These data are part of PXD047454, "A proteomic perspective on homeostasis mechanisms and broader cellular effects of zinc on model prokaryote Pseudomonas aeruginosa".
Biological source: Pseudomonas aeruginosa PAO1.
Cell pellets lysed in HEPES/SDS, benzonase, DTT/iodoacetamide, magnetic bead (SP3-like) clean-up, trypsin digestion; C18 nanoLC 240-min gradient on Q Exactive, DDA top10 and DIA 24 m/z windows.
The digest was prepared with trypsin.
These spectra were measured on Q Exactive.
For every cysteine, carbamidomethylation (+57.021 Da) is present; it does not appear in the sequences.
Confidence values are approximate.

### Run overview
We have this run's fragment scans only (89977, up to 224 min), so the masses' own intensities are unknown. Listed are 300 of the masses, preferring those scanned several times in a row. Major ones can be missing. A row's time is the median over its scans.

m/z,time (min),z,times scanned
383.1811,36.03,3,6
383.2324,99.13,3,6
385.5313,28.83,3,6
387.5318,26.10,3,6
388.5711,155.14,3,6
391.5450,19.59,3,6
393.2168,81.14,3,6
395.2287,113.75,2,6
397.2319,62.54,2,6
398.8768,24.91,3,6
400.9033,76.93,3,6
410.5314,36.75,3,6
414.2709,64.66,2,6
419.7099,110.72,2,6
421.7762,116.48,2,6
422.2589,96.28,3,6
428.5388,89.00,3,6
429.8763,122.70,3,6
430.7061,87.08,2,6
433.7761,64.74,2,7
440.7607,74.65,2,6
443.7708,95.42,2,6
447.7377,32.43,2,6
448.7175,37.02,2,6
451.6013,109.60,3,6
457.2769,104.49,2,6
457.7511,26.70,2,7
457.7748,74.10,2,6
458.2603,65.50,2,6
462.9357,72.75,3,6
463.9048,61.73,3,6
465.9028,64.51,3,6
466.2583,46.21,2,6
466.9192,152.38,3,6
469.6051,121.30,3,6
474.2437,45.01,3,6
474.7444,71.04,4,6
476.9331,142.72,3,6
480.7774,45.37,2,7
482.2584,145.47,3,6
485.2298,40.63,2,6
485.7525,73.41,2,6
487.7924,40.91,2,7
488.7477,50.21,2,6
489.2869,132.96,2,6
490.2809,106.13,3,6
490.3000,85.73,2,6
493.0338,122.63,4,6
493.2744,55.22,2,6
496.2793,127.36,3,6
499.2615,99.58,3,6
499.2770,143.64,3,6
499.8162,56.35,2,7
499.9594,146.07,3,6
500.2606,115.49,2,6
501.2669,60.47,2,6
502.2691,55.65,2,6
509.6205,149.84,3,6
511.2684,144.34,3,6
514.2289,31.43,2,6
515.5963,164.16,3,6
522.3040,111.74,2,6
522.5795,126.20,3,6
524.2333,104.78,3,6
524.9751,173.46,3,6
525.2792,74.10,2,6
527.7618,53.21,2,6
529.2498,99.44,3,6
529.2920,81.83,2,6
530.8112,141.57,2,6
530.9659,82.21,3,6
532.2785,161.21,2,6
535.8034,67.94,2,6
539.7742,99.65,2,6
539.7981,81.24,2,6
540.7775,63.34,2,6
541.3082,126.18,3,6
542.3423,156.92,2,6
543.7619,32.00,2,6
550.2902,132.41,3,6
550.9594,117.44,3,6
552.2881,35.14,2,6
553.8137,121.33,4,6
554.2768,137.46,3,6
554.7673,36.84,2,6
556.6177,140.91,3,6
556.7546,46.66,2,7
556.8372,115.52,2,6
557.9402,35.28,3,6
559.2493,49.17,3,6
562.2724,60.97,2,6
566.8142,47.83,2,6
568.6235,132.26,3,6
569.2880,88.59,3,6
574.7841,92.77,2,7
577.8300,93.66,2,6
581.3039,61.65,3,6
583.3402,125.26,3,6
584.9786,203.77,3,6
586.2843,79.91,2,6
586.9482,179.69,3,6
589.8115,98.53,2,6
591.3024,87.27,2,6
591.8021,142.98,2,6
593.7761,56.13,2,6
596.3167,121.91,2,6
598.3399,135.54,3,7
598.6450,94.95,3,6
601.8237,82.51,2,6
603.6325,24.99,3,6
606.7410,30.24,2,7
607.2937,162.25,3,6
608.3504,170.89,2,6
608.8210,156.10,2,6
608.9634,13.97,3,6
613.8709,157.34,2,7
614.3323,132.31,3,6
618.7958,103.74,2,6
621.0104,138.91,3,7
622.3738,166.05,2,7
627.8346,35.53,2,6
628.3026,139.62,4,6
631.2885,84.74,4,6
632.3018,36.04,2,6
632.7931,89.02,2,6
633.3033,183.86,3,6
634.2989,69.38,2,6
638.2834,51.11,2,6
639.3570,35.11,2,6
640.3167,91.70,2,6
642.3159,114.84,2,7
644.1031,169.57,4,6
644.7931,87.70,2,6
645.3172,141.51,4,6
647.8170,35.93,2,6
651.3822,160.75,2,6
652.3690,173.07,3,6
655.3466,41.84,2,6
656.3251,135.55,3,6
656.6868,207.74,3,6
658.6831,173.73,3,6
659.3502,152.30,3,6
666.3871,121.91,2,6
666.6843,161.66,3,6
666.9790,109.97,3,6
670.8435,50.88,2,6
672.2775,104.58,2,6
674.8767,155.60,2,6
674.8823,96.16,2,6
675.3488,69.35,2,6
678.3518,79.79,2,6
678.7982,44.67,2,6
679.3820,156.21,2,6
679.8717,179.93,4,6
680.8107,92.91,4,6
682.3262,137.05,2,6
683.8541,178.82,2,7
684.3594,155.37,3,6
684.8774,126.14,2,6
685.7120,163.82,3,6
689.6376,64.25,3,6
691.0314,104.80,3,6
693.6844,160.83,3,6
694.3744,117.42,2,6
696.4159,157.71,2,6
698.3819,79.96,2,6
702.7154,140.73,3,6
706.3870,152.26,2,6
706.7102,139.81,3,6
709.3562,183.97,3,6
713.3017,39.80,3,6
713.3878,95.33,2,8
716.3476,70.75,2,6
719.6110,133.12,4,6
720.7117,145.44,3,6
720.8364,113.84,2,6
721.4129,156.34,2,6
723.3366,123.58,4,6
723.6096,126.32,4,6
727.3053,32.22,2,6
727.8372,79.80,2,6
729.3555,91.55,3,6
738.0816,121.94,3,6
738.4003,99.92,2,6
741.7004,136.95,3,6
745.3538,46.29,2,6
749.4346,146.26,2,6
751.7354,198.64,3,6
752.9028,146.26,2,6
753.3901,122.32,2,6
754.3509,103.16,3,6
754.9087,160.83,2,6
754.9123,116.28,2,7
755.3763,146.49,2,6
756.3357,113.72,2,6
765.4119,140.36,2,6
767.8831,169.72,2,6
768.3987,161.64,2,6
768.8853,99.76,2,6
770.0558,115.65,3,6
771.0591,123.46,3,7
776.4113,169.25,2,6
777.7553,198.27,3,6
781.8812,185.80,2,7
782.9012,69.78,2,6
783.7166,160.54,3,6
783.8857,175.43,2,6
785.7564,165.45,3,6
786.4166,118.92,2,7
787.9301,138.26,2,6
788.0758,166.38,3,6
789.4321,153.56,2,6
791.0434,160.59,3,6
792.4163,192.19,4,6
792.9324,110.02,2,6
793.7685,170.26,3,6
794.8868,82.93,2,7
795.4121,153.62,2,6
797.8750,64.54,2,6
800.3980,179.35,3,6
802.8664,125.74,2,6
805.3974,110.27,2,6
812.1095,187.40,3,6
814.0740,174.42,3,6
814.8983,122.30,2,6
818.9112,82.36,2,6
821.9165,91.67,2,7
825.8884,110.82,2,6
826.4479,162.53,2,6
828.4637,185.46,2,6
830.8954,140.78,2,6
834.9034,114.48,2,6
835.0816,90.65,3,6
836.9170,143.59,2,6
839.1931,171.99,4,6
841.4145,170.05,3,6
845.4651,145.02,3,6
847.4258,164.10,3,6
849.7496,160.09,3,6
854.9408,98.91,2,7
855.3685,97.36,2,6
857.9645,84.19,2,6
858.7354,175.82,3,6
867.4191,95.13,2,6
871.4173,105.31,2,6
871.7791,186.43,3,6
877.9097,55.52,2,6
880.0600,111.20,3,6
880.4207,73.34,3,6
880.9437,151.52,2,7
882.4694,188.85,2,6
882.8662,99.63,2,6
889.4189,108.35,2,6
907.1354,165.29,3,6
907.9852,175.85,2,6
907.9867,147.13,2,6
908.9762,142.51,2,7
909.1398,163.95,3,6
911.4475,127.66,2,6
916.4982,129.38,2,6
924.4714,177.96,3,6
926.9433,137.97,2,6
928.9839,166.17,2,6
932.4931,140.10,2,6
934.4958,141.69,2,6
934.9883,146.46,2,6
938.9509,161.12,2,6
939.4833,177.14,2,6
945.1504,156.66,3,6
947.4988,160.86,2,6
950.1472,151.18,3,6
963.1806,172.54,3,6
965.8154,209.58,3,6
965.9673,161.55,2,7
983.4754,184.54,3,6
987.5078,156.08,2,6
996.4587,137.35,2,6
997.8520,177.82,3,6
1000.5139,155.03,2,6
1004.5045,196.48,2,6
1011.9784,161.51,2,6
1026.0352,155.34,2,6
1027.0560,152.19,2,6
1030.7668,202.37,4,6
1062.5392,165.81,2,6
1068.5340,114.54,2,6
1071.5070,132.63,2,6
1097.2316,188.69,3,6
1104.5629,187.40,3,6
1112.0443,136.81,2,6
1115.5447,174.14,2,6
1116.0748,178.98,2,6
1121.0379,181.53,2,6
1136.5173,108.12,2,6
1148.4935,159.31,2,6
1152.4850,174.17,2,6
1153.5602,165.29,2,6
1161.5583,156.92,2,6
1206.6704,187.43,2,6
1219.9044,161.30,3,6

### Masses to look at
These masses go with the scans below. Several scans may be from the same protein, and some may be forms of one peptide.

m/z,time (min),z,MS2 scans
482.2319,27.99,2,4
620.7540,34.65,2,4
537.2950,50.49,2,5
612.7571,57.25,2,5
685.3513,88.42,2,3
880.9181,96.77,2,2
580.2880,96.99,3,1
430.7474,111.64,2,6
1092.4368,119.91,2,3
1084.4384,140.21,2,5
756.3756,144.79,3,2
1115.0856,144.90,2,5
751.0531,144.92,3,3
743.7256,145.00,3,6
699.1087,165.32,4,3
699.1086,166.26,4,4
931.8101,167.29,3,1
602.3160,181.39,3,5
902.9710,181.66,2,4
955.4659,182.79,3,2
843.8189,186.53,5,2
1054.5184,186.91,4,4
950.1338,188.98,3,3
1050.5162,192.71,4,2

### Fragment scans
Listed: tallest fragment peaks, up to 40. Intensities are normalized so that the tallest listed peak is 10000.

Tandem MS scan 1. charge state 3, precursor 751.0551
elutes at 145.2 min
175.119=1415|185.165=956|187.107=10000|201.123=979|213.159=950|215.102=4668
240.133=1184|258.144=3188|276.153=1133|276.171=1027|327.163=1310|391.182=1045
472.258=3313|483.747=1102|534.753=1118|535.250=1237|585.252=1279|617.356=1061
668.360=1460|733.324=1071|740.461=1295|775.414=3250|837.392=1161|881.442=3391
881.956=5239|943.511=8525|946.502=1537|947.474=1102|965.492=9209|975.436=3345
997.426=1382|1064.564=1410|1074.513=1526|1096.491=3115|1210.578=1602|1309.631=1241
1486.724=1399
Top candidate: DVFKPGSDEVIVPAGTLIDEK with a sodium ion in place of a proton (+21.982 Da); the site is not settled (40%); alternatively something else (60%)
Assignments: {"y2 +EK": 276.15, "y3 +D": 391.18, "y5 +LI": 617.36, "y7 +GT": 775.41, "y9 +PA": 943.51, "y9++": 472.26, "y17++": 881.44, "b2 +DV": 215.10, "b9": 997.43, "b10 +V": 1096.49, "y2-H2O": 258.14, "a2": 187.11, "internal VI-CO": 185.17, "internal VI": 213.16, "internal FK": 276.17, "internal PAGT": 327.16}

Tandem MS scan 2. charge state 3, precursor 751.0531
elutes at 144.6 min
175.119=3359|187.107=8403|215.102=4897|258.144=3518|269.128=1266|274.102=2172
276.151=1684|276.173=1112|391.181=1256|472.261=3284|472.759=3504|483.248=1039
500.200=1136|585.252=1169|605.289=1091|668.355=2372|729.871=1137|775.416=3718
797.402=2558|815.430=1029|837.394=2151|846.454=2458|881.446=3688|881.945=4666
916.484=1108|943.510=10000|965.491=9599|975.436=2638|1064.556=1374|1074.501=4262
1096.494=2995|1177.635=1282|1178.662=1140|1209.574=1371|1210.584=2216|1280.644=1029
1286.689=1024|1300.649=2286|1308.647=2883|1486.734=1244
Top candidate: unidentified

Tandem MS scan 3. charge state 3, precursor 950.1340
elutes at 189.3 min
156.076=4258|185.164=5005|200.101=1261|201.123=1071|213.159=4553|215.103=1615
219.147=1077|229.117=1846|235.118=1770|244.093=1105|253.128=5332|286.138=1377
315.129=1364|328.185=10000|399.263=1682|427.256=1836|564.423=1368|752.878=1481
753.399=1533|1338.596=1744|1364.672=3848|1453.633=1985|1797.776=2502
Top candidate: LVDVAQDLVVTEIDCGTEHGLLMSPH (90%)
Assignments: {"y1 +H": 156.08, "y2 +P": 253.13, "y12": 1338.60, "y13 +D": 1453.63, "b2 +LV": 213.16, "b3 +D": 328.19, "b4 +V": 427.26, "y2-H2O": 235.12, "a2": 185.16, "internal AQ": 200.10, "internal VT": 201.12, "internal VD": 215.10, "internal DL": 229.12, "internal QD": 244.09, "internal DVA": 286.14, "internal AQD": 315.13}

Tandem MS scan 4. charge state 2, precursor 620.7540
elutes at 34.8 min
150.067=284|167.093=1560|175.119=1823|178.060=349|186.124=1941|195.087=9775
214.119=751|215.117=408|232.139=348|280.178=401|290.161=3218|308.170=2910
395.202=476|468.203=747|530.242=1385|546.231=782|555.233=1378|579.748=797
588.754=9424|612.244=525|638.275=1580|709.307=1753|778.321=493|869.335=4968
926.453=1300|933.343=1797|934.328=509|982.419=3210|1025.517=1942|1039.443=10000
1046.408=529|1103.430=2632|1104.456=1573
Top candidate: HGICAM(+15.99)CYGR (99%)
Assignments: {"y1 +R": 175.12, "y2 +G": 232.14, "y3 +Y": 395.20, "y4 +C": 555.23, "y7 +CAM(+15.99)": 933.34, "y8 +I": 1046.41, "y9 +G": 1103.43, "b2 +HG": 195.09, "b3 +I": 308.17, "b4 +C": 468.20, "y2-NH3": 215.12, "y6-CH4SO": 709.31, "y7-CH4SO": 869.34, "y8-CH4SO": 982.42, "y9-CH4SO": 1039.44, "b3-H2O": 290.16, "a2": 167.09, "a3": 280.18, "precursor-CH4SO++": 588.75, "precursor-NH3++": 612.24}

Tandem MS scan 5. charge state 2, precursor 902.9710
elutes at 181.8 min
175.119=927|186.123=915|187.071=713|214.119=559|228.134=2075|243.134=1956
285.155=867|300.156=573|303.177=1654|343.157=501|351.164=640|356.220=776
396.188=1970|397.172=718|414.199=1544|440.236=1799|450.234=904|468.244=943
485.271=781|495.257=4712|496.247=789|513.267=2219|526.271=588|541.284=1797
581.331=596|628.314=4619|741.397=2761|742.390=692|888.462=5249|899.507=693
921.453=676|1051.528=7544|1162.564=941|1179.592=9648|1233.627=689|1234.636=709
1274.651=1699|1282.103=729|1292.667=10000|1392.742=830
Top candidate: EGLNVLQYFISTHGAR (99%)
Assignments: {"y1 +R": 175.12, "y3 +GA": 303.18, "y4 +H": 440.24, "y5 +T": 541.28, "y6 +S": 628.31, "y7 +I": 741.40, "y8 +F": 888.46, "y9 +Y": 1051.53, "y9++": 526.27, "y10 +Q": 1179.59, "y11 +L": 1292.67, "b2 +EG": 187.07, "b3 +L": 300.16, "b4 +N": 414.20, "b5 +V": 513.27, "y10-NH3": 1162.56, "y11-H2O": 1274.65, "b4-H2O": 396.19, "b4-NH3": 397.17, "b5-H2O": 495.26, "a5": 485.27, "internal NV-CO": 186.12, "internal NV": 214.12, "internal LN": 228.13, "internal GLN": 285.16}

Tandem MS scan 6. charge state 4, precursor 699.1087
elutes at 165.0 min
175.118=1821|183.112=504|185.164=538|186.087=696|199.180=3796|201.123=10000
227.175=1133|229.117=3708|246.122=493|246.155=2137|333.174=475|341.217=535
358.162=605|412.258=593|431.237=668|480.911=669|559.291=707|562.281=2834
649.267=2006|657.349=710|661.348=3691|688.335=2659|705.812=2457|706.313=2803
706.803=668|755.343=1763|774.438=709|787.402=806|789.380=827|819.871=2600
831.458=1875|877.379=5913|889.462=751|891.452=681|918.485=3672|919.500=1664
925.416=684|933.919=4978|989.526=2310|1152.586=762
Top candidate: IINAATDEVKEIESQYASGLVTQGEK (90%)
Assignments: {"y3 +GEK": 333.17, "y5 +TQ": 562.28, "y6 +V": 661.35, "y7 +L": 774.44, "y8 +G": 831.46, "y9 +S": 918.49, "y10 +A": 989.53, "y11 +Y": 1152.59, "b2 +II": 227.18, "b3 +N": 341.22, "b4 +A": 412.26, "a2": 199.18}

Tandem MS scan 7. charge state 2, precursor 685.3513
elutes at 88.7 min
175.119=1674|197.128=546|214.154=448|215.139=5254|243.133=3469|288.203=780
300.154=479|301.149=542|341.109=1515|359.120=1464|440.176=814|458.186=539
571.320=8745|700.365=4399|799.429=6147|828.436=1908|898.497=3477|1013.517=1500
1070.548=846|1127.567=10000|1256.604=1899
Top candidate: IEGGDVVEPLGER (99%)
Assignments: {"y1 +R": 175.12, "y5": 571.32, "y6 +E": 700.37, "y7 +V": 799.43, "y8 +V": 898.50, "y9 +D": 1013.52, "y10 +G": 1070.55, "y11 +G": 1127.57, "y12 +E": 1256.60, "b2 +IE": 243.13, "b3 +G": 300.15, "a2": 215.14, "internal EGGD": 359.12}

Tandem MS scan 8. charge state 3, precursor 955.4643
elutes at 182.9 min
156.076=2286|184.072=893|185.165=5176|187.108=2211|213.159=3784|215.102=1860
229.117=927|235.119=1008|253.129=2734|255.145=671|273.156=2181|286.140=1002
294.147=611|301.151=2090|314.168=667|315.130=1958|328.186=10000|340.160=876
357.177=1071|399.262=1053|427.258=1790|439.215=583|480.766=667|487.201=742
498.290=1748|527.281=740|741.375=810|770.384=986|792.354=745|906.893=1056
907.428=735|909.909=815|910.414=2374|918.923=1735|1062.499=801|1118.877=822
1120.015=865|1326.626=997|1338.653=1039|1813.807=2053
Relative to scan 3, this peptide measures about 15.99 Da heavier. Recurring here: scan 3's b2, b3, b4, y1 and y2.
Top candidate: LVDVAQDLVVTEIDCGTEHGLLM(+15.99)SPH (99%)
Assignments: {"y1 +H": 156.08, "y2 +P": 253.13, "y3 +S": 340.16, "y4 +M(+15.99)": 487.20, "y7 +GLL": 770.38, "y16++": 906.89, "y19++ +LVV": 1062.50, "y20++ +D": 1120.02, "y24++": 1326.63, "b2 +LV": 213.16, "b3 +D": 328.19, "b4 +V": 427.26, "b5 +A": 498.29, "b7 +QD": 741.38, "y2-H2O": 235.12, "a2": 185.17, "internal VD-CO": 187.11, "internal VD": 215.10, "internal DL": 229.12, "internal DVA": 286.14, "internal VDV": 314.17, "internal AQD": 315.13, "internal QDL": 357.18}

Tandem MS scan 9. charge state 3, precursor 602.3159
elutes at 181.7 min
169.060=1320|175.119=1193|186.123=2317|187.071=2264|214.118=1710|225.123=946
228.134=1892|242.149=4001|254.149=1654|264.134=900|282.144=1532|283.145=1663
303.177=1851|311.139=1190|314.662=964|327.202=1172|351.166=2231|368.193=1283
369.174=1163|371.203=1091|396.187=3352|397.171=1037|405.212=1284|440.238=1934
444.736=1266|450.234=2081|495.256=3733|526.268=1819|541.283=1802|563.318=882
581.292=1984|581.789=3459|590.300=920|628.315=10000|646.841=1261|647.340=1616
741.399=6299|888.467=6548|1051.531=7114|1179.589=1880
Same neutral mass as scan 5, in a different charge state and at about the same time. Shared peaks include scan 5's y4, y5, y6, y7, y8, y9, y9++ and y10.
Top candidate: EGLNVLQYFISTHGAR (99%)
Assignments: {"y1 +R": 175.12, "y3 +GA": 303.18, "y4 +H": 440.24, "y5 +T": 541.28, "y6 +S": 628.32, "y6++": 314.66, "y7 +I": 741.40, "y7++": 371.20, "y8 +F": 888.47, "y8++": 444.74, "y9 +Y": 1051.53, "y9++": 526.27, "y10 +Q": 1179.59, "y10++": 590.30, "y11++ +L": 646.84, "b2 +EG": 187.07, "y10-H2O++": 581.29, "y10-NH3++": 581.79, "b2-H2O": 169.06, "b3-H2O": 282.14, "b4-H2O": 396.19, "b4-NH3": 397.17, "b5-H2O": 495.26, "internal NV-CO": 186.12, "internal NV": 214.12, "internal LN": 228.13, "internal LQ": 242.15, "internal YF-CO": 283.15, "internal YF": 311.14, "internal LNV": 327.20, "internal LQY": 405.21, "y11++ M+1": 647.34}

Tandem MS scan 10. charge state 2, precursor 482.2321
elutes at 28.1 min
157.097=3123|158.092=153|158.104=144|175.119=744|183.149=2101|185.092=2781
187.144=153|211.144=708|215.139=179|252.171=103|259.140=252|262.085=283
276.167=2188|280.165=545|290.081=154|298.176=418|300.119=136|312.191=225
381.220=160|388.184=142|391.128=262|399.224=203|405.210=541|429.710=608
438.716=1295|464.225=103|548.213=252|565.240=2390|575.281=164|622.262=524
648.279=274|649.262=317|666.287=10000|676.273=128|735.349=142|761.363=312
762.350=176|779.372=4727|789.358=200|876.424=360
Top candidate: SPITCETR (99%)
Assignments: {"y1 +R": 175.12, "y2 +T": 276.17, "y3 +E": 405.21, "y4 +C": 565.24, "y5 +T": 666.29, "y6 +I": 779.37, "y7 +P": 876.42, "y7++": 438.72, "b2 +SP": 185.09, "b3 +I": 298.18, "b4 +T": 399.22, "y1-NH3": 158.09, "y2-NH3": 259.14, "y3-NH3": 388.18, "y4-NH3": 548.21, "y5-H2O": 648.28, "y5-NH3": 649.26, "y6-H2O": 761.36, "y6-NH3": 762.35, "y7-H2O++": 429.71, "b3-H2O": 280.17, "a2": 157.10, "internal PI-CO": 183.15, "internal IT-CO": 187.14, "internal PI": 211.14, "internal IT": 215.14, "internal TC": 262.09, "internal CE": 290.08, "internal PIT": 312.19, "internal TCE": 391.13}

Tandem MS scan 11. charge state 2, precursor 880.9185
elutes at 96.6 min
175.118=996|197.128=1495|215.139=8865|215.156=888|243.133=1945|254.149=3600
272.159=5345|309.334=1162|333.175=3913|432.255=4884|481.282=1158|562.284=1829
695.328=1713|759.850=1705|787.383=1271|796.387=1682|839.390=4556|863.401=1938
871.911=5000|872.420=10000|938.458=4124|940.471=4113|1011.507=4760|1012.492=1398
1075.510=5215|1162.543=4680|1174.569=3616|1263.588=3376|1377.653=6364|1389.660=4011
Top candidate: unknown

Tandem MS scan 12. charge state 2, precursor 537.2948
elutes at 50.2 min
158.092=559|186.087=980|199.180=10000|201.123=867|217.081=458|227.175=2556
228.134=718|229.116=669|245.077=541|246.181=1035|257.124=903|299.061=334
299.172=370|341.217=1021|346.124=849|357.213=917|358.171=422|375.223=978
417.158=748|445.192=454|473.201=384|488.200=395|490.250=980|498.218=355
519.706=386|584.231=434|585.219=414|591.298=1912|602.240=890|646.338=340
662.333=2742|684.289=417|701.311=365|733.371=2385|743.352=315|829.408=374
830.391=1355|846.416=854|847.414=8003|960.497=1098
Top candidate: IINAATDEVK (99%)
Assignments: {"y2 +VK": 246.18, "y3 +E": 375.22, "y4 +D": 490.25, "y5 +T": 591.30, "y6 +A": 662.33, "y7 +A": 733.37, "y8 +N": 847.41, "y9 +I": 960.50, "b2 +II": 227.18, "b3 +N": 341.22, "y3-H2O": 357.21, "y8-H2O": 829.41, "y8-NH3": 830.39, "a2": 199.18, "internal NA-CO": 158.09, "internal NA": 186.09, "internal EV-CO": 201.12, "internal TD": 217.08, "internal IN": 228.13, "internal EV": 229.12, "internal DE": 245.08, "internal NAA": 257.12, "internal INA": 299.17, "internal TDE": 346.12, "internal NAAT": 358.17, "internal ATDE": 417.16, "internal TDEV": 445.19}

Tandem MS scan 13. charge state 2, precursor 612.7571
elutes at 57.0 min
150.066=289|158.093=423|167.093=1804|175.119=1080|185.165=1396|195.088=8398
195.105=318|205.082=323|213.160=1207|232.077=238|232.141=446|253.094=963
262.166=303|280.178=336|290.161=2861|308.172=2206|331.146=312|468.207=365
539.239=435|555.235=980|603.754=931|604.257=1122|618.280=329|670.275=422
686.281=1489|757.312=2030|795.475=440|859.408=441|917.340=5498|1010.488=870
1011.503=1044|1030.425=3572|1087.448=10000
Compared with scan 4, the neutral mass is about 15.99 Da lighter. Recurring here: that scan's b2, b3, b4, y1, y2 and y4. Shifted by that mass: that scan's y7 to 917.34, y8 to 1030.43, y9 to 1087.45.
Top candidate: HGICAMCYGR (99%)
Assignments: {"y1 +R": 175.12, "y2 +G": 232.14, "y4 +CY": 555.24, "y5 +M": 686.28, "y6 +A": 757.31, "y7 +C": 917.34, "y8 +I": 1030.43, "y9 +G": 1087.45, "b2 +HG": 195.09, "b3 +I": 308.17, "b4 +C": 468.21, "b5 +A": 539.24, "b6 +M": 670.28, "y1-NH3": 158.09, "b3-H2O": 290.16, "a2": 167.09, "a3": 280.18, "precursor-H2O++": 603.75, "internal CA": 232.08, "internal GIC": 331.15, "precursor-H2O++ M+1": 604.26}

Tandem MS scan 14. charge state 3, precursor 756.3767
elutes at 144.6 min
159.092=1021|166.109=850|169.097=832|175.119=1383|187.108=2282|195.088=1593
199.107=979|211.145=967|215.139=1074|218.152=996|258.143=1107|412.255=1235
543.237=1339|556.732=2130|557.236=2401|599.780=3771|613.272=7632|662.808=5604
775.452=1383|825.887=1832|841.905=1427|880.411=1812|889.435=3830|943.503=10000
Top candidate: DVFKPGSDEVIVPAGTLIDEK with a potassium ion in place of a proton (+37.956 Da) (unlocalised) (40%); alternatively something else (60%)
Assignments: {"y9": 943.50, "y17++": 889.44, "b10++": 556.73, "b11++ +I": 613.27, "b12++ +V": 662.81, "b16++": 825.89, "y2-H2O": 258.14, "a2": 187.11, "internal PA": 169.10, "internal TL": 215.14, "b10++ M+1": 557.24}

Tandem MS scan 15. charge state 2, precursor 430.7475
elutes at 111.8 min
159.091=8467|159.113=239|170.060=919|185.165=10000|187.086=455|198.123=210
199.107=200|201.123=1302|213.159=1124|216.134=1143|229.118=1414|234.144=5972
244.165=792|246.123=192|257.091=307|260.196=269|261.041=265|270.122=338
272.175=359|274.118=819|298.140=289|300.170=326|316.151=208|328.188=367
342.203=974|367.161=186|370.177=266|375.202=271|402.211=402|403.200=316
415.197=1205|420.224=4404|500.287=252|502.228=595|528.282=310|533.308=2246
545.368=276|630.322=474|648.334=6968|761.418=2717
Top candidate: VIDLWSK (99%)
Assignments: {"y2 +SK": 234.14, "y3 +W": 420.22, "y4 +L": 533.31, "y5 +D": 648.33, "y6 +I": 761.42, "b2 +VI": 213.16, "b3 +D": 328.19, "y2-H2O": 216.13, "y3-H2O": 402.21, "y3-NH3": 403.20, "y5-H2O": 630.32, "a2": 185.17, "internal ID-CO": 201.12, "internal ID": 229.12, "internal WS-CO": 246.12, "internal LW-CO": 272.18, "internal WS": 274.12, "internal LW": 300.17, "internal IDL": 342.20, "internal DLW": 415.20, "internal DLWS": 502.23, "internal IDLW": 528.28, "W immonium": 159.09}

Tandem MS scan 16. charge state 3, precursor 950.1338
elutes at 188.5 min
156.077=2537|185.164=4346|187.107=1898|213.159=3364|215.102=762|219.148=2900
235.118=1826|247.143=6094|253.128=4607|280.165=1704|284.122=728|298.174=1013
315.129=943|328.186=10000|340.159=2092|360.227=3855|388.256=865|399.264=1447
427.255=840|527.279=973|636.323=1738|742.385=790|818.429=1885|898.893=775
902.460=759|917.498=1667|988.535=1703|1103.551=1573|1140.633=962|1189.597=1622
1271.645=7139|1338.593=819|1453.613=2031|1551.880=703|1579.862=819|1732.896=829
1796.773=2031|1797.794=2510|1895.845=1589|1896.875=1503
The same precursor as scan 3. Recurring here: scan 3's b2, b3, b4, y1, y2, y12 and y13.
Top candidate: LVDVAQDLVVTEIDCGTEHGLLMSPH (90%)
Assignments: {"y1 +H": 156.08, "y2 +P": 253.13, "y3 +S": 340.16, "y12": 1338.59, "y13 +D": 1453.61, "y16 +TEI": 1796.77, "y16++": 898.89, "y17 +V": 1895.85, "b2 +LV": 213.16, "b3 +D": 328.19, "b4 +V": 427.26, "b22++": 1189.60, "y2-H2O": 235.12, "a2": 185.16, "internal VD-CO": 187.11, "internal VD": 215.10, "internal AQD": 315.13}

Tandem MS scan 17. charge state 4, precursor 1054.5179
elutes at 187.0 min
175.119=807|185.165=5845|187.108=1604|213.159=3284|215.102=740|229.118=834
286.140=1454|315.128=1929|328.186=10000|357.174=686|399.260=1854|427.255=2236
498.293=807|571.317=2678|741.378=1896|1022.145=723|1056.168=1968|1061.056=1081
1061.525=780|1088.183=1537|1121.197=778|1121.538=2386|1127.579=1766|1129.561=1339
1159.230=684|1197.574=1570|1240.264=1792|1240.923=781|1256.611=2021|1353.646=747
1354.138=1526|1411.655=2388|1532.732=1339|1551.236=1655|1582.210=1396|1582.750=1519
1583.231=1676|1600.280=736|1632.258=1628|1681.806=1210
Relative to scan 8, the neutral mass is about 1350.67 Da heavier. Shared peaks include scan 8's b2, b3, b4, b5 and b7.
Top candidate: LVDVAQDLVVTEIDCGTEHGLLM(+15.99)SPHIEGGDVVEPLGER (90%)
Assignments: {"y1 +R": 175.12, "y5": 571.32, "y11": 1127.58, "y12 +E": 1256.61, "y21++": 1129.56, "y30+++": 1088.18, "y31+++ +V": 1121.20, "b2 +LV": 213.16, "b3 +D": 328.19, "b4 +V": 427.26, "b5 +A": 498.29, "b7 +QD": 741.38, "a2": 185.17, "a4": 399.26, "internal VD-CO": 187.11, "internal VD": 215.10, "internal DL": 229.12, "internal DVA": 286.14, "internal AQD": 315.13, "internal QDL": 357.17, "y31+++ M+1": 1121.54}

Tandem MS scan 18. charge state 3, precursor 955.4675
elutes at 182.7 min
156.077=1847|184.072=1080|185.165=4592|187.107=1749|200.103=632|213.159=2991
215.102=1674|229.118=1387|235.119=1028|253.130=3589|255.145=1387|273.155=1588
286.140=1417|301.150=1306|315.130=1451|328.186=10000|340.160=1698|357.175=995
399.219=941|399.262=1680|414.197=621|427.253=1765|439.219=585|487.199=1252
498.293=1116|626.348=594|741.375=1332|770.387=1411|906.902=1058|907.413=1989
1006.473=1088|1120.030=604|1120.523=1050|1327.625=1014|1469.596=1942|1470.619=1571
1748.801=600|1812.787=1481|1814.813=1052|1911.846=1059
Same precursor as scan 8 and at about the same time. Shared peaks include scan 8's b7, y1, y2, y3, y4, y7, y16++ and y20++.
Top candidate: LVDVAQDLVVTEIDCGTEHGLLM(+15.99)SPH (99%)
Assignments: {"y1 +H": 156.08, "y2 +P": 253.13, "y3 +S": 340.16, "y4 +M(+15.99)": 487.20, "y7 +GLL": 770.39, "y13": 1469.60, "y16 +TEI": 1812.79, "y16++": 906.90, "y17 +V": 1911.85, "y20++ +DLV": 1120.03, "b2 +LV": 213.16, "b3 +D": 328.19, "b4 +V": 427.25, "b5 +A": 498.29, "b6 +Q": 626.35, "b7 +D": 741.38, "y2-H2O": 235.12, "a2": 185.17, "a4": 399.26, "internal VD-CO": 187.11, "internal AQ": 200.10, "internal VD": 215.10, "internal DL": 229.12, "internal DVA": 286.14, "internal AQD": 315.13, "internal QDL": 357.18, "internal DVAQ": 414.20, "y20++ M+1": 1120.52}

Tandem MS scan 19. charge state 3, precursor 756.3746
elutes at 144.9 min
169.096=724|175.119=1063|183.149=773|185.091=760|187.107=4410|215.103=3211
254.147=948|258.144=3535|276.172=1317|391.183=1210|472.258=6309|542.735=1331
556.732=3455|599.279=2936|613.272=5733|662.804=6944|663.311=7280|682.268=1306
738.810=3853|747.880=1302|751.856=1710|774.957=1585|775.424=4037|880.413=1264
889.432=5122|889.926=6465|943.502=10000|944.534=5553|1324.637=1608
Top candidate: DVFKPGSDEVIVPAGTLIDEK and a calcium ion in place of two protons (+37.947 Da), position not fixed by the fragments (40%); alternatively something else (60%)
Assignments: {"y3 +DEK": 391.18, "y7": 775.42, "y9 +PA": 943.50, "y9++": 472.26, "y17++": 889.43, "b2 +DV": 215.10, "b10++": 556.73, "b11++ +I": 613.27, "b12++ +V": 662.80, "y2-H2O": 258.14, "y17-H2O++": 880.41, "a2": 187.11, "internal PA": 169.10, "internal FK": 276.17, "b12++ M+1": 663.31, "y17++ M+1": 889.93}

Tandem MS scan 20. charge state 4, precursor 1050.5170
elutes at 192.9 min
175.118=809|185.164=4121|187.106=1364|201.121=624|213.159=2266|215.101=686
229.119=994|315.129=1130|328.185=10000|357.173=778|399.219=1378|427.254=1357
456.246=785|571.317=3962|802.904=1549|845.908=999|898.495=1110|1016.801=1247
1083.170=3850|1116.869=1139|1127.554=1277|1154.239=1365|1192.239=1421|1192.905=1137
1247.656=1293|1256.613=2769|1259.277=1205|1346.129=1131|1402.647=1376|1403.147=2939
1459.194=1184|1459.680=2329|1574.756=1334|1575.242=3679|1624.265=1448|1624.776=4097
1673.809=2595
Relative to scan 17, the neutral mass is about 16.00 Da lighter. Shared peaks include that scan's b2, b3, b4, y1, y5, y11 and y12.
Top candidate: LVDVAQDLVVTEIDCGTEHGLLMSPHIEGGDVVEPLGER (90%)
Assignments: {"y1 +R": 175.12, "y5": 571.32, "y8 +VVE": 898.50, "y11 +GGD": 1127.55, "y12 +E": 1256.61, "y16++": 845.91, "y26++": 1402.65, "y27++ +I": 1459.19, "b2 +LV": 213.16, "b3 +D": 328.19, "b4 +V": 427.25, "y16-NH3": 1673.81, "a2": 185.16, "internal VD-CO": 187.11, "internal VT": 201.12, "internal VD": 215.10, "internal DL": 229.12, "internal AQD": 315.13, "internal QDL": 357.17, "internal QDLV": 456.25, "y26++ M+1": 1403.15}

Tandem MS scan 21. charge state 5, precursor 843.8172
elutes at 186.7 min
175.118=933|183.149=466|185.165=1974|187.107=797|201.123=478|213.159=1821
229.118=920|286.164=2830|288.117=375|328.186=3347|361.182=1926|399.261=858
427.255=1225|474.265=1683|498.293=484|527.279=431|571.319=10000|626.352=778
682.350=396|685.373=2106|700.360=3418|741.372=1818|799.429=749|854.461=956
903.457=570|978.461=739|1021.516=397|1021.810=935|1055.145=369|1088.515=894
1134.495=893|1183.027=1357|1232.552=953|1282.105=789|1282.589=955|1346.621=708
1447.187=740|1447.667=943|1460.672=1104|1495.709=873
Same neutral mass as scan 17, in a different charge state and at about the same time. Shared peaks include that scan's b2, b3, b4, b5, b7, y1 and y5.
Top candidate: LVDVAQDLVVTEIDCGTEHGLLM(+15.99)SPHIEGGDVVEPLGER (90%)
Assignments: {"y1 +R": 175.12, "y3 +GE": 361.18, "y4 +L": 474.27, "y5 +P": 571.32, "y5++": 286.16, "y6 +E": 700.36, "y7 +V": 799.43, "y27+++": 978.46, "b2 +LV": 213.16, "b3 +D": 328.19, "b4 +V": 427.26, "b5 +A": 498.29, "b6 +Q": 626.35, "b7 +D": 741.37, "b8 +L": 854.46, "y6-H2O": 682.35, "a2": 185.17, "a4": 399.26, "internal VT": 201.12, "internal DL": 229.12, "internal GTE": 288.12}

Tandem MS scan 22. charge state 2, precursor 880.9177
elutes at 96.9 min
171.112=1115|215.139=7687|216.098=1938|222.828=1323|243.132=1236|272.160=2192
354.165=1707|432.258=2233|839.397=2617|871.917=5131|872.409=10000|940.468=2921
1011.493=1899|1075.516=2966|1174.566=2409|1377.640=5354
Top candidate: EIESQYASGLVTQGEK plus a sodium ion in place of a proton (+21.982 Da), site not determined (40%); alternatively something else (60%)
Assignments: {"y9": 940.47, "y10 +A": 1011.49, "y11 +Y": 1174.57, "b2 +EI": 243.13, "b3-H2O": 354.17, "a2": 215.14, "precursor-H2O++": 871.92, "precursor-NH3++": 872.41, "internal GL": 171.11, "internal SQ": 216.10}

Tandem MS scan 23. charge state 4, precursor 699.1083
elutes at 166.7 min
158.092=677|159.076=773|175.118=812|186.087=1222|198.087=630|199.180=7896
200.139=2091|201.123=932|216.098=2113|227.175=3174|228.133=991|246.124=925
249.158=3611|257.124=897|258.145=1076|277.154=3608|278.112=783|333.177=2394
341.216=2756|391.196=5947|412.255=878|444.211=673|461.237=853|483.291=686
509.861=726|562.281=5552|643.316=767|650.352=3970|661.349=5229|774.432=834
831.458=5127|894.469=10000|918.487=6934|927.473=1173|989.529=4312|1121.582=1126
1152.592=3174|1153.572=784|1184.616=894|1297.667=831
Same precursor as scan 6, but 2 min later. Shared peaks include scan 6's y3, y5, y6, y7, y8, y9, y10 and y11.
Top candidate: IINAATDEVKEIESQYASGLVTQGEK (99%)
Assignments: {"y3 +GEK": 333.18, "y4 +Q": 461.24, "y5 +T": 562.28, "y6 +V": 661.35, "y7 +L": 774.43, "y8 +G": 831.46, "y9 +S": 918.49, "y10 +A": 989.53, "y11 +Y": 1152.59, "b2 +II": 227.18, "b3 +N": 341.22, "b4 +A": 412.26, "b5 +A": 483.29, "b9": 927.47, "b11 +KE": 1184.62, "y2-H2O": 258.15, "y4-NH3": 444.21, "a2": 199.18, "internal NA-CO": 158.09, "internal AS": 159.08, "internal NA": 186.09, "internal SQ-H2O": 198.09, "internal IN-CO": 200.14, "internal VT": 201.12, "internal SQ": 216.10, "internal IN": 228.13, "internal NAA": 257.12}

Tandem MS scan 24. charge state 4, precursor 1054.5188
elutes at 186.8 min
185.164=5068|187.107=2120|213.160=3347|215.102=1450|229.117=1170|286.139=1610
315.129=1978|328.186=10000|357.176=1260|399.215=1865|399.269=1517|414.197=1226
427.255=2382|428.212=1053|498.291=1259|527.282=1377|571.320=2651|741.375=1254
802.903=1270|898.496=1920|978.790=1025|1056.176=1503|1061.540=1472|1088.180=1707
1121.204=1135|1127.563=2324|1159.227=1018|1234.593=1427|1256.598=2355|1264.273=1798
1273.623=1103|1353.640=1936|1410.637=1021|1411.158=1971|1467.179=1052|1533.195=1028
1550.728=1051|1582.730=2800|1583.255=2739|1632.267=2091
The same neutral mass as scan 21, in a different charge state and at about the same time. The peaks in common include scan 21's b2, b3, b4, b5, b7 and y5.
Top candidate: LVDVAQDLVVTEIDCGTEHGLLM(+15.99)SPHIEGGDVVEPLGER (90%)
Assignments: {"y5": 571.32, "y8 +VVE": 898.50, "y11 +GGD": 1127.56, "y12 +E": 1256.60, "y26++": 1410.64, "y27++ +I": 1467.18, "y30+++ +VTE": 1088.18, "y31+++ +V": 1121.20, "b2 +LV": 213.16, "b3 +D": 328.19, "b4 +V": 427.26, "b5 +A": 498.29, "b7 +QD": 741.38, "a2": 185.16, "internal VD-CO": 187.11, "internal VD": 215.10, "internal DL": 229.12, "internal DVA": 286.14, "internal AQD": 315.13, "internal QDL": 357.18, "internal DVAQ": 414.20, "internal AQDL": 428.21}

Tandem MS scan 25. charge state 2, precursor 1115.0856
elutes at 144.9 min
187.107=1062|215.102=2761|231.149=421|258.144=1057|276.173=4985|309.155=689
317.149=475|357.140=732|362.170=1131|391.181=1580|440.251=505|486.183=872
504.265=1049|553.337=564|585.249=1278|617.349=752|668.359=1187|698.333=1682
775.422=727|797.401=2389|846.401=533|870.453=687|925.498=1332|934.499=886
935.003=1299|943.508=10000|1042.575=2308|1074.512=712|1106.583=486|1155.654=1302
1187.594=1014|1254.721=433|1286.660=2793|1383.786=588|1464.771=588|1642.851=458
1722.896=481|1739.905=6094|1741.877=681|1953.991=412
Top candidate: DVFKPGSDEVIVPAGTLIDEK (99%)
Assignments: {"y3 +DEK": 391.18, "y4 +I": 504.27, "y5 +L": 617.35, "y7 +GT": 775.42, "y9 +PA": 943.51, "y10 +V": 1042.58, "y11 +I": 1155.65, "y12 +V": 1254.72, "y13 +E": 1383.79, "y16 +GSD": 1642.85, "y17 +P": 1739.91, "y17++": 870.45, "y18++ +K": 934.50, "b2 +DV": 215.10, "b3 +F": 362.17, "b8": 846.40, "b10 +EV": 1074.51, "b11 +I": 1187.59, "b12 +V": 1286.66, "b19": 1953.99, "y2-H2O": 258.14, "y9-H2O": 925.50, "y17-NH3": 1722.90, "a2": 187.11, "precursor-NH3++": 1106.58, "internal PGSD": 357.14, "internal PAGTL": 440.25, "internal PGSDE": 486.18, "internal PAGTLI": 553.34, "internal PGSDEV": 585.25, "y18++ M+1": 935.00}

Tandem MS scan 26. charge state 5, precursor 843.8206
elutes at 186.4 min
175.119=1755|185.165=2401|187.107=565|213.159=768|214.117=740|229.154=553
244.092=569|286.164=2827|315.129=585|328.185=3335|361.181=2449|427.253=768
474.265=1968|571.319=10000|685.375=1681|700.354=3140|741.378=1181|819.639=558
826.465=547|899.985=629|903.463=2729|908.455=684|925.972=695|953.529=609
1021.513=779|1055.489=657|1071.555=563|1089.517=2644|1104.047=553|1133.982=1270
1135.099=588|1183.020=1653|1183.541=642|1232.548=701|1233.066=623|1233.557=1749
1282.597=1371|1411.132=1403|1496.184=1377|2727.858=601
The same precursor as scan 21 and at about the same time. Recurring here: scan 21's b4, b7, y1, y3, y4, y5, y5++ and y6.
Top candidate: LVDVAQDLVVTEIDCGTEHGLLM(+15.99)SPHIEGGDVVEPLGER (90%)
Assignments: {"y1 +R": 175.12, "y3 +GE": 361.18, "y4 +L": 474.27, "y5 +P": 571.32, "y5++": 286.16, "y6 +E": 700.35, "b2 +LV": 213.16, "b3 +D": 328.19, "b4 +V": 427.25, "b7 +AQD": 741.38, "b9 +LV": 953.53, "a2": 185.17, "internal QD": 244.09, "internal AQD": 315.13}

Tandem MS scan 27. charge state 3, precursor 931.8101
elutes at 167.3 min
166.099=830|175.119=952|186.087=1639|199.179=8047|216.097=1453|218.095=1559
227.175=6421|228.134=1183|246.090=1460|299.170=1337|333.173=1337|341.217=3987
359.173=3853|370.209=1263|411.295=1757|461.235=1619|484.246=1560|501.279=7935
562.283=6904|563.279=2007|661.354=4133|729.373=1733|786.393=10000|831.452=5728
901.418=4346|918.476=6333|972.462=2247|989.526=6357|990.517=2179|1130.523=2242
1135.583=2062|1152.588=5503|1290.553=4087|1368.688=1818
Same neutral mass as scan 6, in a different charge state, but 2 min later. The peaks in common include that scan's b3, y3, y5, y6, y8, y9, y10 and y11.
Top candidate: IINAATDEVKEIESQYASGLVTQGEK (90%)
Assignments: {"y3 +GEK": 333.17, "y4 +Q": 461.24, "y5 +T": 562.28, "y6 +V": 661.35, "y8 +GL": 831.45, "y9 +S": 918.48, "y10 +A": 989.53, "y11 +Y": 1152.59, "b2 +II": 227.18, "b3 +N": 341.22, "a2": 199.18, "internal NA": 186.09, "internal SQ": 216.10, "internal IN": 228.13, "internal INA": 299.17, "internal INAA": 370.21}

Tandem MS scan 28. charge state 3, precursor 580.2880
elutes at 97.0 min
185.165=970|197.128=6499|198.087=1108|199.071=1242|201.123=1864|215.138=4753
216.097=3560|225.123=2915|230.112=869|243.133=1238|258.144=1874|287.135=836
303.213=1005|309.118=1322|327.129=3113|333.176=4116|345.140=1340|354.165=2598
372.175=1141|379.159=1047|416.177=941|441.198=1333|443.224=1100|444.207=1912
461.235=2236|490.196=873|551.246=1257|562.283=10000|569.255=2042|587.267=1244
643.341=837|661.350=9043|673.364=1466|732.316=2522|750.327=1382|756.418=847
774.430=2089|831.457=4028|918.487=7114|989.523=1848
Compared with scan 23, this peptide measures about 1054.56 Da lighter. Recurring here: scan 23's y3, y4, y5, y6, y7, y8, y9 and y10.
Top candidate: EIESQYASGLVTQGEK (99%)
Assignments: {"y3 +GEK": 333.18, "y4 +Q": 461.24, "y5 +T": 562.28, "y6 +V": 661.35, "y7 +L": 774.43, "y8 +G": 831.46, "y9 +S": 918.49, "y10 +A": 989.52, "b2 +EI": 243.13, "b3 +E": 372.18, "b5 +SQ": 587.27, "b6 +Y": 750.33, "y2-H2O": 258.14, "y4-H2O": 443.22, "y4-NH3": 444.21, "y6-H2O": 643.34, "y7-H2O": 756.42, "b2-H2O": 225.12, "b3-H2O": 354.17, "b4-H2O": 441.20, "b5-H2O": 569.26, "b6-H2O": 732.32, "a2": 215.14, "internal SQ-H2O": 198.09, "internal VT": 201.12, "internal SQ": 216.10, "internal TQ": 230.11, "internal TQG": 287.14, "internal ESQ-H2O": 327.13, "internal ESQ": 345.14, "internal SQY": 379.16, "internal TQGE": 416.18}

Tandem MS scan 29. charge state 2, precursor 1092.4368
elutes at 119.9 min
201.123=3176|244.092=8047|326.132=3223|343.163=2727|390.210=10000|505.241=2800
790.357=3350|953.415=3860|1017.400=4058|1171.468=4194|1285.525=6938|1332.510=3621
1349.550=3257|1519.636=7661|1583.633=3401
Top candidate: EVDQESFNSMYM(+15.99)MADSGAR (50%); alternatively EVDQESFNSMYMM(+15.99)ADSGAR (35%)
The fragments leave the site open.
Assignments (best match): {"y4": 390.21, "y5 +D": 505.24, "y9": 1017.40, "y12 +NSM": 1349.55, "y14 +SF": 1583.63, "y8-CH4SO": 790.36, "y9-CH4SO": 953.42, "y12-CH4SO": 1285.53, "y12-NH3": 1332.51, "y14-CH4SO": 1519.64, "b3-H2O": 326.13, "a2": 201.12, "internal DQ": 244.09, "internal VDQ": 343.16}

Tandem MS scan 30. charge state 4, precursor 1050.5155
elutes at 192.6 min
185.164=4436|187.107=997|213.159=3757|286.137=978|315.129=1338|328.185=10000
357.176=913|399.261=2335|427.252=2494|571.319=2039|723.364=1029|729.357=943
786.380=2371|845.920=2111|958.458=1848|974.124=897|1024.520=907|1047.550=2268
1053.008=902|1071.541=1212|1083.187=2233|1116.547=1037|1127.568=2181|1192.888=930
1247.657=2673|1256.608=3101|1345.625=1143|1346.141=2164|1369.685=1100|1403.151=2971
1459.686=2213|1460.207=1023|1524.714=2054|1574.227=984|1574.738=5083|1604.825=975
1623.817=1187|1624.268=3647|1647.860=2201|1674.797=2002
The same precursor as scan 20 and at about the same time. The peaks in common include scan 20's b2, b3, b4, y5, y11, y12 and y16++.
Top candidate: LVDVAQDLVVTEIDCGTEHGLLMSPHIEGGDVVEPLGER (90%)
Assignments: {"y5": 571.32, "y11": 1127.57, "y12 +E": 1256.61, "y13 +I": 1369.69, "y16++ +SPH": 845.92, "y19++ +LLM": 1024.52, "y29++": 1574.23, "b2 +LV": 213.16, "b3 +D": 328.19, "b4 +V": 427.25, "b7-H2O": 723.36, "a2": 185.16, "a4": 399.26, "internal DVA": 286.14, "internal AQD": 315.13, "internal QDL": 357.18}

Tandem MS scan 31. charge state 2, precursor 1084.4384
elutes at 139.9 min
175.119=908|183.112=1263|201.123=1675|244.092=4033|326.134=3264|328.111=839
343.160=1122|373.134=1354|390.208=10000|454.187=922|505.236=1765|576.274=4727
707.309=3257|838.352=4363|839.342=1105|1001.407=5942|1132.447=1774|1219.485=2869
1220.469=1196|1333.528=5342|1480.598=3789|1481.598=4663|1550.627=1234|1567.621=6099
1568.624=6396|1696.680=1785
Top candidate: EVDQESFNSMYMMADSGAR (99%)
Assignments: {"y1 +R": 175.12, "y4 +SGA": 390.21, "y5 +D": 505.24, "y6 +A": 576.27, "y7 +M": 707.31, "y8 +M": 838.35, "y9 +Y": 1001.41, "y10 +M": 1132.45, "y11 +S": 1219.49, "y12 +N": 1333.53, "y13 +F": 1480.60, "y14 +S": 1567.62, "y15 +E": 1696.68, "b3-H2O": 326.13, "b4-H2O": 454.19, "a2": 201.12, "internal DQ": 244.09, "internal VDQ": 343.16, "internal DQE": 373.13, "y13 M+1": 1481.60, "y14 M+1": 1568.62}

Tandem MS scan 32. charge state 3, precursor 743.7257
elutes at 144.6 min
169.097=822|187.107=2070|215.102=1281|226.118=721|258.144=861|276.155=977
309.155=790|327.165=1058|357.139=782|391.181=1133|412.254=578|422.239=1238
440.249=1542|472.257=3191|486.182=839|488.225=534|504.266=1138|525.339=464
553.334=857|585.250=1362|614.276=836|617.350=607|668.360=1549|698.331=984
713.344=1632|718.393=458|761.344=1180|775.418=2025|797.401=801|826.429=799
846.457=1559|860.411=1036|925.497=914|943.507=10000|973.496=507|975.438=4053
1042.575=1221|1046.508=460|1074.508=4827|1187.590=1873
The same neutral mass as scan 25, at another charge and at about the same time. Recurring here: scan 25's b10, b11, y3, y4, y5, y7, y9 and y10.
Top candidate: DVFKPGSDEVIVPAGTLIDEK (98%)
Assignments: {"y2 +EK": 276.16, "y3 +D": 391.18, "y4 +I": 504.27, "y5 +L": 617.35, "y6 +T": 718.39, "y7 +G": 775.42, "y8 +A": 846.46, "y9 +P": 943.51, "y9++": 472.26, "y10 +V": 1042.58, "b2 +DV": 215.10, "b9": 975.44, "b9++": 488.23, "b10 +V": 1074.51, "b11 +I": 1187.59, "y2-H2O": 258.14, "y9-H2O": 925.50, "a2": 187.11, "a10": 1046.51, "internal PA": 169.10, "internal PAG": 226.12, "internal PAGT": 327.17, "internal PGSD": 357.14, "internal PAGTL": 440.25, "internal PGSDE": 486.18, "internal PAGTLI": 553.33, "internal PGSDEV": 585.25}

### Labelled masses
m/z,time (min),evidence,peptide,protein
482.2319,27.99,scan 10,SPITCETR,rpoC
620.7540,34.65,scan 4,HGICAM(+15.99)CYGR,rpoC
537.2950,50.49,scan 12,IINAATDEVK,rpoC
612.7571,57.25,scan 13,HGICAMCYGR,rpoC
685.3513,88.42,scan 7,IEGGDVVEPLGER,rpoC
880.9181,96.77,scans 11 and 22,"EIESQYASGLVTQGEK and a sodium ion in place of a proton (+21.982 Da), position not fixed by the fragments (only a guess)","rpoC, if the peptide is right"
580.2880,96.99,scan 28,EIESQYASGLVTQGEK,rpoC
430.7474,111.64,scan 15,VIDLWSK,rpoC
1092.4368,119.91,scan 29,EVDQESFNSMYM(+15.99)MADSGAR (site uncertain),rpoC
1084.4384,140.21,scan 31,EVDQESFNSMYMMADSGAR,rpoC
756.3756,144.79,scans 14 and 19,DVFKPGSDEVIVPAGTLIDEK + a calcium ion in place of two protons (+37.947 Da) (site open) (only a guess),"rpoC, if the peptide is right"
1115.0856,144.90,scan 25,DVFKPGSDEVIVPAGTLIDEK,rpoC
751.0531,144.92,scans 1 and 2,"DVFKPGSDEVIVPAGTLIDEK plus a sodium ion in place of a proton (+21.982 Da), site not determined (only a guess)","rpoC, if the peptide is right"
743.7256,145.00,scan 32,DVFKPGSDEVIVPAGTLIDEK,rpoC
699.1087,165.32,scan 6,IINAATDEVKEIESQYASGLVTQGEK,rpoC
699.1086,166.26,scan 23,IINAATDEVKEIESQYASGLVTQGEK,rpoC
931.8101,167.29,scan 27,IINAATDEVKEIESQYASGLVTQGEK,rpoC
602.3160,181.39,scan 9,EGLNVLQYFISTHGAR,rpoC
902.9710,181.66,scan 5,EGLNVLQYFISTHGAR,rpoC
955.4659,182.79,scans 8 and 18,LVDVAQDLVVTEIDCGTEHGLLM(+15.99)SPH,rpoC
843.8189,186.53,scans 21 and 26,LVDVAQDLVVTEIDCGTEHGLLM(+15.99)SPHIEGGDVVEPLGER,rpoC
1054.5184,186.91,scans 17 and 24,LVDVAQDLVVTEIDCGTEHGLLM(+15.99)SPHIEGGDVVEPLGER,rpoC
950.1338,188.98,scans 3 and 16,LVDVAQDLVVTEIDCGTEHGLLMSPH,rpoC
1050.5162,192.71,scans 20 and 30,LVDVAQDLVVTEIDCGTEHGLLMSPHIEGGDVVEPLGER,rpoC

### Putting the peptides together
- Scans 3, 4, 5, 6, 7, 8, 9, 10, 12, 13, 15, 16, 17, 18, 20, 21, 23, 24, 25, 26, 27, 28, 29, 30, 31 and 32: 12 peptides of DNA-directed RNA polymerase subunit beta' (rpoC, Q9HWC9). These scans cover residues 653-678, 682-688, 713-731, 765-780, 800-838, 847-867 and 884-901 of its 1399 residues. Scans 1, 14, 19 and 22 may belong here too.